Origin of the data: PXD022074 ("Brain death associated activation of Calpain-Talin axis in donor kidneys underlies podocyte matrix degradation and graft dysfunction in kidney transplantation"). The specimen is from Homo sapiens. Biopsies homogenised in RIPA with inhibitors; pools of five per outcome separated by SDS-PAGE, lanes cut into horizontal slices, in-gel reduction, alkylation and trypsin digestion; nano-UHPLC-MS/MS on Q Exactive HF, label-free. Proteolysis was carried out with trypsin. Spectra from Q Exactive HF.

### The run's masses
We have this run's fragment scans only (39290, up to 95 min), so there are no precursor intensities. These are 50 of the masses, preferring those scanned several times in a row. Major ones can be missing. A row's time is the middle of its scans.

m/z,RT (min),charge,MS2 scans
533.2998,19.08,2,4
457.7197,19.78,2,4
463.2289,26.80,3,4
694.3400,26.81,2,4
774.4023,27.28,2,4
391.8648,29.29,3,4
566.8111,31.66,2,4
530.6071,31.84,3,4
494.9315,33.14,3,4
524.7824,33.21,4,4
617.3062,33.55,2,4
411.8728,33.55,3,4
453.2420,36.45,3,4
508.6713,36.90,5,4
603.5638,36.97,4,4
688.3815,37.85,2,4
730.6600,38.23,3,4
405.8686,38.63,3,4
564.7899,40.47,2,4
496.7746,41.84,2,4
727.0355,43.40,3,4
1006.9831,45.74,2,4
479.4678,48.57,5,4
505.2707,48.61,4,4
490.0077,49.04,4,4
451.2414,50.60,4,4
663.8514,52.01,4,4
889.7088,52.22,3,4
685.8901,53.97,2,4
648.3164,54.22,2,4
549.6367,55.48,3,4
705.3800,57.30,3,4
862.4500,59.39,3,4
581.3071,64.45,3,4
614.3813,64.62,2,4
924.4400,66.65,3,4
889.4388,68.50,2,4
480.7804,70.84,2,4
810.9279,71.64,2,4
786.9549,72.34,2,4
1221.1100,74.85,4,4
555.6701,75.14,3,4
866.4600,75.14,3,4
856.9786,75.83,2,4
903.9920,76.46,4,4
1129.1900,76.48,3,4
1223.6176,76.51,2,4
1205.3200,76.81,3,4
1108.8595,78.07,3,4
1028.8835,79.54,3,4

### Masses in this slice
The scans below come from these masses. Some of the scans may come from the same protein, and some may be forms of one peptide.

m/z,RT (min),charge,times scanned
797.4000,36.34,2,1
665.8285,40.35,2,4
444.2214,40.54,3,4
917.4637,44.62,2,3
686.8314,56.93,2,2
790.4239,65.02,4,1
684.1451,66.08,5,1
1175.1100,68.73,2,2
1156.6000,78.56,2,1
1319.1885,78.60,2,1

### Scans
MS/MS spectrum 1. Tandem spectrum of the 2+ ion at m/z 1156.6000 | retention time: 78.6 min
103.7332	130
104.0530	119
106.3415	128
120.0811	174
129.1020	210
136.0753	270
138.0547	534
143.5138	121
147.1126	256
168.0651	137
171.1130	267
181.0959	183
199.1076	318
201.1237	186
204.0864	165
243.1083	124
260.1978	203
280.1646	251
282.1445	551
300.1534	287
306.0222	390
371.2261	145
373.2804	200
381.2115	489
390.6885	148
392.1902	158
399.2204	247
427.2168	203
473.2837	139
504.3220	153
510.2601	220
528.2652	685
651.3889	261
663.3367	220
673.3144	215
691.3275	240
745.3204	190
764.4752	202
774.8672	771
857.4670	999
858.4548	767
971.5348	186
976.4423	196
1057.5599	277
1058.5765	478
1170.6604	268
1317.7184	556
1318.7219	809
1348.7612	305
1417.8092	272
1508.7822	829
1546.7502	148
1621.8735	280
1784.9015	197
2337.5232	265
Potential peptides:
#1 TPTVEYIC(+57.02)TQQNILFMLLK (confidence 0.99)
Protein: Calcium-binding protein 39 (CAB39, Q9Y376)
Explained peaks:
104.0530  Imm-M
120.0811  Imm-F
129.1020  y1-H2O+
136.0753  Imm-Y
147.1126  y1+
171.1130  a2+
181.0959  b2-H2O+
199.1076  b2+
201.1237  internal-TV
243.1083  internal-QN
260.1978  y2+
282.1445  b3-H2O+
300.1534  b3+
371.2261  a4+
373.2804  y3+
381.2115  b4-H2O+
399.2204  b4+
427.2168  internal-PTVE
504.3220  y4+
510.2601  b5-H2O+
528.2652  b5+
651.3889  y5+
663.3367  a6+
673.3144  b6-H2O+
691.3275  b6+
764.4752  y6+
1057.5599  y17++
1348.7612  y11+
1508.7822  y12+
1621.8735  y13+

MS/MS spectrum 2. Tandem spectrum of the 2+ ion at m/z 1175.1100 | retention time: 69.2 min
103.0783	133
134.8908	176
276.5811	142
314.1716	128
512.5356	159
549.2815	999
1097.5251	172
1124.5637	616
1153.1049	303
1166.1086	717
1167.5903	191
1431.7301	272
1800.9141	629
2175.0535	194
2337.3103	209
Potential peptides:
#1 (+42.01)-LTGMAFRVPTANVSVVDLTC(+57.02)R (confidence 0.35)
Protein: Glyceraldehyde-3-phosphate dehydrogenase (GAPDH, P04406), if the peptide is right
Explained peaks:
314.1716  b3+
549.2815  y4+
1166.1086  precursor-H2O++
1431.7301  y13+
1800.9141  b17+

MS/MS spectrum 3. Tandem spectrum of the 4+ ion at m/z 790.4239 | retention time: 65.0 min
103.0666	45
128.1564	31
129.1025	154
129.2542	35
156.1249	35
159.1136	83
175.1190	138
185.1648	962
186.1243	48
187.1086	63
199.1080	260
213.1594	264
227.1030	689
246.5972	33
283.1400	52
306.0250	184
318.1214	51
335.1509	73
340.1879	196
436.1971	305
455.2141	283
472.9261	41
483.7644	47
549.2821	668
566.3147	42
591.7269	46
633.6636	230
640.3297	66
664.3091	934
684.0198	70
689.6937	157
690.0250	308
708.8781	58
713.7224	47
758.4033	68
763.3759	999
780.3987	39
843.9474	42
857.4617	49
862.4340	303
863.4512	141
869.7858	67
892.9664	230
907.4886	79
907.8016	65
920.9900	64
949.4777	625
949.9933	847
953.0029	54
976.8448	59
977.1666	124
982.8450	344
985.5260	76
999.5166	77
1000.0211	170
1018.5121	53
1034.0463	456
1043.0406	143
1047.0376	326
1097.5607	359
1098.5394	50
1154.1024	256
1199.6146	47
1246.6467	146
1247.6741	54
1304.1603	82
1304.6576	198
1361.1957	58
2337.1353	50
Potential peptides:
#1 VIPELN(+0.98)GKLTGMAFRVPTANVSVVDLTC(+57.02)R (confidence 0.85)
#2 VIPELNGKLTGMAFRVPTANVSVVDLTC(+57.02)R as its M+1 isotope (confidence 0.05)
Protein: Glyceraldehyde-3-phosphate dehydrogenase (GAPDH, P04406)
Explained peaks, taking the likeliest candidate:
159.1136  internal-VS-CO
175.1190  y1+
185.1648  a2+
186.1243  internal-GK
187.1086  internal-VS
199.1080  internal-PT
213.1594  b2+
227.1030  internal-PE
318.1214  y2-NH3+
335.1509  y2+
340.1879  internal-IPE
436.1971  y3+
455.2141  internal-PELN(+0.98)
549.2821  y4+
640.3297  internal-PELN(+0.98)GK
664.3091  y5+
763.3759  y6+
843.9474  y15++
869.7858  y24+++
907.4886  y25+++
949.4777  y8+
953.0029  y17++
982.8450  y27+++
1047.0376  y19++
1097.5607  y20++
1154.1024  y21++
1246.6467  y23++
1304.1603  y24++
1304.6576  y24++ 13C

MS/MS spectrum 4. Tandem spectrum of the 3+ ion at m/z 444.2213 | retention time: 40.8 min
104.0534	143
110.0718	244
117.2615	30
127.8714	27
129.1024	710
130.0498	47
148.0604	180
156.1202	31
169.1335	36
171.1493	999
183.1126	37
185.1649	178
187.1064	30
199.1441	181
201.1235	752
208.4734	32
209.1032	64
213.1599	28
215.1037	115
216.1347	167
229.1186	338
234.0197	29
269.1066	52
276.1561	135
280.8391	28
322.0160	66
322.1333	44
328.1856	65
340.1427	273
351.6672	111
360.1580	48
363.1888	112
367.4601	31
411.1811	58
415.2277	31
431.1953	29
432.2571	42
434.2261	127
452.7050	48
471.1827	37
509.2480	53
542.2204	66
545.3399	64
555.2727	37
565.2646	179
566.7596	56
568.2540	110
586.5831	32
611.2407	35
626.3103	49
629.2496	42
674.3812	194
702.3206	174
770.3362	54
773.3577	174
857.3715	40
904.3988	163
Potential peptides:
#1 VVDLMAHMASKE (confidence 0.99)
Protein: Glyceraldehyde-3-phosphate dehydrogenase (GAPDH, P04406)
Explained peaks:
104.0534  Imm-M
110.0718  Imm-H
130.0498  y1-H2O+
148.0604  y1+
171.1493  a2+
187.1064  internal-VD-CO
199.1441  b2+
201.1235  internal-DL-CO
209.1032  y4-NH3++
215.1037  internal-VD
216.1347  internal-SK
229.1186  internal-DL
269.1066  internal-HM
276.1561  y2+
328.1856  internal-VDL
340.1427  internal-MAH
351.6672  y6++
360.1580  internal-DLM
363.1888  y3+
411.1811  internal-AHMA
431.1953  internal-DLMA
434.2261  y4+
452.7050  y8++
471.1827  internal-MAHM
509.2480  y9++
565.2646  y5+
566.7596  y10++
702.3206  y6+
773.3577  y7+
904.3988  y8+

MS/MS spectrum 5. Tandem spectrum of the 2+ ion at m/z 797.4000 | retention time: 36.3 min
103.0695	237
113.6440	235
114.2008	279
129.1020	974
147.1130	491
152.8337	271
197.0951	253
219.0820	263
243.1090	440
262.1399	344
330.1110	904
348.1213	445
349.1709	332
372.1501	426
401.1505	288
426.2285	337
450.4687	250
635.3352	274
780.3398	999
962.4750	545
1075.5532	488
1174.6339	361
Potential peptides:
#1 ESMAVLEKQDISDK as its M+1 isotope (confidence 0.99)
Protein: Calcium-binding protein 39 (CAB39, Q9Y376)
Explained peaks:
129.1020  y1-H2O+
147.1130  y1+
262.1399  y2+
330.1110  b3-H2O+
348.1213  b3+
349.1709  y3+
401.1505  b4-H2O+
962.4750  y8+
1075.5532  y9+
1174.6339  y10+

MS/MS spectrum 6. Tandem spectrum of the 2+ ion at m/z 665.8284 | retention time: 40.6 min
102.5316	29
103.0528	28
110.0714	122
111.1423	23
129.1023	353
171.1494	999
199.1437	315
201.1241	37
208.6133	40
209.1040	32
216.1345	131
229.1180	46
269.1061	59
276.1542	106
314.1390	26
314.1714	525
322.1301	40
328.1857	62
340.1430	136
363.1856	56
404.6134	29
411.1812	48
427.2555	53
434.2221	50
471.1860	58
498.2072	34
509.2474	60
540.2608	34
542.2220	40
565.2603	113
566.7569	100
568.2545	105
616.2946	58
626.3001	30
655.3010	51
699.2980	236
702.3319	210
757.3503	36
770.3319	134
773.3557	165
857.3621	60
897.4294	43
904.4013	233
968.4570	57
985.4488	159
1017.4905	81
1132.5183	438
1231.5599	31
Same neutral mass as scan 4, in a different charge state and at about the same time. The peaks in common include scan 4's y3+, y4+, y5+, y6+, y7+, y8+, y9++ and y10++.
Potential peptides:
#1 VVDLMAHMASKE (confidence 0.99)
Protein: Glyceraldehyde-3-phosphate dehydrogenase (GAPDH, P04406)
Explained peaks:
110.0714  Imm-H
171.1494  a2+
199.1437  b2+
201.1241  internal-DL-CO
209.1040  internal-AH
216.1345  internal-SK
229.1180  internal-DL
269.1061  internal-HM
276.1542  y2+
314.1714  b3+
328.1857  internal-VDL
340.1430  internal-MAH
363.1856  y3+
411.1812  internal-AHMA
427.2555  b4+
434.2221  y4+
471.1860  internal-MAHM
509.2474  y9++
565.2603  y5+
566.7569  y10++
616.2946  y11++
702.3319  y6+
773.3557  y7+
897.4294  b8+
904.4013  y8+
968.4570  b9+
1017.4905  y9+
1132.5183  y10+
1231.5599  y11+

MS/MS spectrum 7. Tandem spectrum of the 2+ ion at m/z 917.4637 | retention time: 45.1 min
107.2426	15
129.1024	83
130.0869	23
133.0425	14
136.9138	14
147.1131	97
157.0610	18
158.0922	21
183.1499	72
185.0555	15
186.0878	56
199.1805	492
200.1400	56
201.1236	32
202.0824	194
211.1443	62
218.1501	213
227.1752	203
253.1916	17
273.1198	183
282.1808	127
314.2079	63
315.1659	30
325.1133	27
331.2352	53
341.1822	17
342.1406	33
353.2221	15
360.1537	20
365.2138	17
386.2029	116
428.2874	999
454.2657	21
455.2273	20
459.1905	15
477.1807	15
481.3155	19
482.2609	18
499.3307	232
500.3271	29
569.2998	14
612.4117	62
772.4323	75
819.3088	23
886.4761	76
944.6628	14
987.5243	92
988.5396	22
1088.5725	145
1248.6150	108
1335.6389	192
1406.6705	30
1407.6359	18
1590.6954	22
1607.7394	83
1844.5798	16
Potential peptides:
#1 IISNASC(+57.02)TTNC(+57.02)LAPLAK (confidence 0.99)
Protein: Glyceraldehyde-3-phosphate dehydrogenase (GAPDH, P04406)
Explained peaks:
129.1024  y1-H2O+
130.0869  y1-NH3+
133.0425  Imm-C(cam)
147.1131  y1+
158.0922  internal-NA-CO
183.1499  internal-PL-CO
186.0878  internal-NA
199.1805  a2+
200.1400  y2-H2O+
201.1236  y2-NH3+
202.0824  internal-SN
211.1443  internal-PL
218.1501  y2+
227.1752  b2+
273.1198  internal-SNA
282.1808  internal-LAP
314.2079  b3+
315.1659  internal-ISN
331.2352  y3+
360.1537  internal-SNAS
386.2029  internal-ISNA
428.2874  y4+
482.2609  b5-NH3+
499.3307  y5+
569.2998  b6-NH3+
612.4117  y6+
772.4323  y7+
886.4761  y8+
987.5243  y9+
1088.5725  y10+
1248.6150  y11+
1335.6389  y12+
1406.6705  y13+
1590.6954  y15-NH3+
1607.7394  y15+

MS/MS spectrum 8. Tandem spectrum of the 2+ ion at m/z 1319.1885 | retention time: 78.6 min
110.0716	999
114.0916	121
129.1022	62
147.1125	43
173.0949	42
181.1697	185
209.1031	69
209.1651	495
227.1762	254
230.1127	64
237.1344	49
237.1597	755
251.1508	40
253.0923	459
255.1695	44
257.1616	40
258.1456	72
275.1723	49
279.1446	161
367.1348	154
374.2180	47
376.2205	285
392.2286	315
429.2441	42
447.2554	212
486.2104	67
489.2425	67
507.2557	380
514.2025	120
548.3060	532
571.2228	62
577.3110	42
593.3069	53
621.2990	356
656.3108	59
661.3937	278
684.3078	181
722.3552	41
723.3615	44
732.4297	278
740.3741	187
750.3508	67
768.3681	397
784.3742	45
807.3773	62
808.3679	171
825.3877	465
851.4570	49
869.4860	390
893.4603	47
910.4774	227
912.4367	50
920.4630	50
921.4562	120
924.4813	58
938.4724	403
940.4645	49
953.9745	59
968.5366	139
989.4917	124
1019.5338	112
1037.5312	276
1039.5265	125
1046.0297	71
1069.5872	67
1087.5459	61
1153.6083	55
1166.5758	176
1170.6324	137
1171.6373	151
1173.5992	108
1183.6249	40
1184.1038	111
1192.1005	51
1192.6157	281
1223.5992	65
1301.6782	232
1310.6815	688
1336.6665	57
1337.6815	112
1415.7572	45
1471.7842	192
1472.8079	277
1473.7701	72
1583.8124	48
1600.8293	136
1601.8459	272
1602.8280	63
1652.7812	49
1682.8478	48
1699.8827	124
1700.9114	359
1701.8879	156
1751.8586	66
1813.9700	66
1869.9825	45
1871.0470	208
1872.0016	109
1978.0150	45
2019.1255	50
Potential peptides:
#1 (+42.01)-VIHDNFGIVEGLMTTVHAITATQK (confidence 0.90)
Protein: Glyceraldehyde-3-phosphate dehydrogenase (GAPDH, P04406)
Explained peaks:
110.0716  Imm-H
114.0916  a1+
129.1022  y1-H2O+
147.1125  y1+
209.1031  internal-HA
227.1762  a2+
230.1127  internal-TQ
237.1344  internal-VH
237.1597  b2-H2O+
251.1508  internal-IH
253.0923  internal-HD
255.1695  b2+
257.1616  y2-H2O+
258.1456  y2-NH3+
275.1723  y2+
367.1348  internal-HDN
374.2180  b3-H2O+
376.2205  y3+
392.2286  b3+
429.2441  y4-H2O+
447.2554  y4+
489.2425  b4-H2O+
507.2557  b4+
514.2025  internal-HDNF
548.3060  y5+
593.3069  a5+
621.2990  b5+
661.3937  y6+
732.4297  y7+
740.3741  a6+
750.3508  b6-H2O+
768.3681  b6+
807.3773  b7-H2O+
808.3679  b7-NH3+
825.3877  b7+
851.4570  y8-H2O+
869.4860  y8+
910.4774  a8+
920.4630  b8-H2O+
921.4562  b8-NH3+
938.4724  b8+
968.5366  y9+
1019.5338  b9-H2O+
1037.5312  b9+
1069.5872  y10+
1087.5459  b20-NH3++
1153.6083  y11-NH3+
1166.5758  b10+
1170.6324  y11+
1171.6373  y11+ 13C
1173.5992  b22-NH3++
1192.1005  y22++
1223.5992  b11+
1301.6782  y12+
1310.6815  precursor-NH3++
1336.6665  b12+
1471.7842  y14+
1583.8124  y15-NH3+
1600.8293  y15+
1652.7812  b15-NH3+
1682.8478  y16-NH3+
1699.8827  y16+
1751.8586  b16-NH3+
1869.9825  y18+

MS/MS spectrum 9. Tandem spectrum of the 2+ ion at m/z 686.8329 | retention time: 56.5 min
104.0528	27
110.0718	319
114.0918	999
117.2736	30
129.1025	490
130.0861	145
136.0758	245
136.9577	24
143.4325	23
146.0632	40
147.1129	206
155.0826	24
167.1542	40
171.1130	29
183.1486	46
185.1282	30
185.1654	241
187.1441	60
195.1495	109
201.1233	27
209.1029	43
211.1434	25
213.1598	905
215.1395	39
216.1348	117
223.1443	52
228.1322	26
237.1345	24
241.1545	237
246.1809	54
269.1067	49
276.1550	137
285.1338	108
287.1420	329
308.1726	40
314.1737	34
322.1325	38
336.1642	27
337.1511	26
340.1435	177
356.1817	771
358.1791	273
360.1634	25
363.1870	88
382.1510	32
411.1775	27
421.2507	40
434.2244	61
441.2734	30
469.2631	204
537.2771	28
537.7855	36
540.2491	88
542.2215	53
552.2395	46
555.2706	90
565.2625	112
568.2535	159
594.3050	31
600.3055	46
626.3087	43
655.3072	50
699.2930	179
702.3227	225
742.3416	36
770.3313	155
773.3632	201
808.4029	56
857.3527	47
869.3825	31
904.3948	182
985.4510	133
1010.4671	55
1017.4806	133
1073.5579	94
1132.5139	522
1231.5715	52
Against scan 6, the neutral mass is about 42.01 Da heavier. Recurring here: scan 6's y4+, y5+, y6+, y7+, y8+, y9+, y10+ and y11+. Shifted by that mass: scan 6's b2+ to 241.1545, b3+ to 356.1817, b4+ to 469.2631, b9+ to 1010.4671.
Potential peptides:
#1 (+42.01)-VVDLMAHMASKE (confidence 0.85)
Protein: Glyceraldehyde-3-phosphate dehydrogenase (GAPDH, P04406)
Explained peaks:
104.0528  Imm-M
110.0718  Imm-H
114.0918  a1+
209.1029  internal-AH
213.1598  a2+
216.1348  internal-SK
223.1443  b2-H2O+
241.1545  b2+
269.1067  internal-HM
276.1550  y2+
340.1435  internal-MAH
356.1817  b3+
363.1870  y3+
411.1775  internal-AHMA
434.2244  y4+
441.2734  a4+
469.2631  b4+
540.2491  b10-H2O++
565.2625  y5+
600.3055  b5+
702.3227  y6+
773.3632  y7+
808.4029  b7+
904.3948  y8+
1010.4671  b9+
1017.4806  y9+
1132.5139  y10+
1231.5715  y11+

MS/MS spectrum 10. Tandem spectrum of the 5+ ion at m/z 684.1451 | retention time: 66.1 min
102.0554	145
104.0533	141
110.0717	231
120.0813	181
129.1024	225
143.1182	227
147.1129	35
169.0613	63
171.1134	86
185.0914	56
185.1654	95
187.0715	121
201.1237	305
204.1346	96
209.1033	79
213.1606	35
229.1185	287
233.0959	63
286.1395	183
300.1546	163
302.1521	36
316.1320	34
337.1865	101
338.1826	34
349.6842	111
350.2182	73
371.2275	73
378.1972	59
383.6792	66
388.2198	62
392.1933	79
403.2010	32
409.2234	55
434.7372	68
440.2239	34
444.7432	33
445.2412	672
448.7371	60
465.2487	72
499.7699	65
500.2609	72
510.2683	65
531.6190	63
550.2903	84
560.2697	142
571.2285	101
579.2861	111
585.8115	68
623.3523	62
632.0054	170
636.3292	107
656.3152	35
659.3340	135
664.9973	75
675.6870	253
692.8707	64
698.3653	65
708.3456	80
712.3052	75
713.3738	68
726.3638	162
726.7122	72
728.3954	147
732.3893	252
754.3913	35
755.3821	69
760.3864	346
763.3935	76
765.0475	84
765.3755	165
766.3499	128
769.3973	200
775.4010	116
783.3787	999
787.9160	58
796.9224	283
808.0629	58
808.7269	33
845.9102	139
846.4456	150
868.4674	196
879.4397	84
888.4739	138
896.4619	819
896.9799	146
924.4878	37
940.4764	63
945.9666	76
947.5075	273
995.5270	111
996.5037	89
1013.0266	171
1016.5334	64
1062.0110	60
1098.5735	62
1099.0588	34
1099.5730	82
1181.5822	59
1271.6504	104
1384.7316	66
Potential peptides:
#1 VIHDNFGIVEGLMTTVHAITAT(+79.97)QKTVDGPSGK (confidence 0.95)
Protein: Glyceraldehyde-3-phosphate dehydrogenase (GAPDH, P04406)
Explained peaks:
102.0554  Imm-E
104.0533  Imm-M
110.0717  Imm-H
120.0813  Imm-F
129.1024  y1-H2O+
143.1182  internal-GI-CO
147.1129  y1+
169.0613  internal-EG-H2O
171.1134  internal-GI
185.0914  internal-PS
185.1654  a2+
187.0715  internal-EG
201.1237  internal-TV
204.1346  y2+
209.1033  internal-HA
213.1606  b2+
229.1185  internal-VE
233.0959  internal-MT
286.1395  internal-VEG
300.1546  internal-EGL
302.1521  internal-GLM
338.1826  internal-TVH
350.2182  b3+
383.6792  b7-NH3++
388.2198  y4+
392.1933  b7++
403.2010  internal-GLMT
440.2239  b8-NH3++
444.7432  y9++
445.2412  y5+
448.7371  b8++
465.2487  b4+
499.7699  y10-H2O++
500.2609  y10-NH3++
550.2903  y11-H3PO4++
560.2697  y6+
579.2861  b5+
585.8115  y12-H3PO4++
636.3292  y13-H3PO4++
659.3340  y7+
692.8707  y14-H3PO4++
698.3653  a6+
708.3456  y20+++
713.3738  b13++
726.3638  b6+
728.3954  y15-H3PO4++
755.3821  b14-NH3++
760.3864  y8+
765.0475  y22+++
765.3755  b7-H2O+
766.3499  b7-NH3+
783.3787  b7+
796.9224  y16-H3PO4++
808.0629  y23+++
845.9102  y16++
846.4456  y17-H3PO4++
868.4674  a8+
879.4397  b8-NH3+
888.4739  y9+
896.4619  b8+
896.9799  y18-H3PO4++
945.9666  y18++
947.5075  y19-H3PO4++
995.5270  b9+
996.5037  y19++
1013.0266  y20-H3PO4++
1016.5334  y10+
1062.0110  y20++
1099.5730  y11-H3PO4+
1181.5822  b11+
1271.6504  y13-H3PO4+
1384.7316  y14-H3PO4+

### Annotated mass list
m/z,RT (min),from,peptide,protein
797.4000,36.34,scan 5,ESMAVLEKQDISDK as its M+1 isotope,CAB39
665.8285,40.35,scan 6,VVDLMAHMASKE,GAPDH
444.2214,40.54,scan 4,VVDLMAHMASKE,GAPDH
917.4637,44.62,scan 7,IISNASC(+57.02)TTNC(+57.02)LAPLAK,GAPDH
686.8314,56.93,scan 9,(+42.01)-VVDLMAHMASKE,GAPDH
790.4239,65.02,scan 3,VIPELN(+0.98)GKLTGMAFRVPTANVSVVDLTC(+57.02)R,GAPDH
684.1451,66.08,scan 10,VIHDNFGIVEGLMTTVHAITAT(+79.97)QKTVDGPSGK,GAPDH
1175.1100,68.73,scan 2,(+42.01)-LTGMAFRVPTANVSVVDLTC(+57.02)R (only a guess),"GAPDH, if the peptide is right"
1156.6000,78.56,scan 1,TPTVEYIC(+57.02)TQQNILFMLLK,CAB39
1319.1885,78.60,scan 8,(+42.01)-VIHDNFGIVEGLMTTVHAITATQK,GAPDH

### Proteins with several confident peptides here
- Scans 1 and 5: 2 peptides of Calcium-binding protein 39 (CAB39, Q9Y376). These scans cover residues 21-34 and 114-132 of its 341 residues.
- Scans 3, 4, 6, 7, 8, 9 and 10: 5 peptides of Glyceraldehyde-3-phosphate dehydrogenase (GAPDH, P04406). These scans cover residues 146-194, 220-248 and 324-335 of its 335 residues. Scan 2 may belong here too.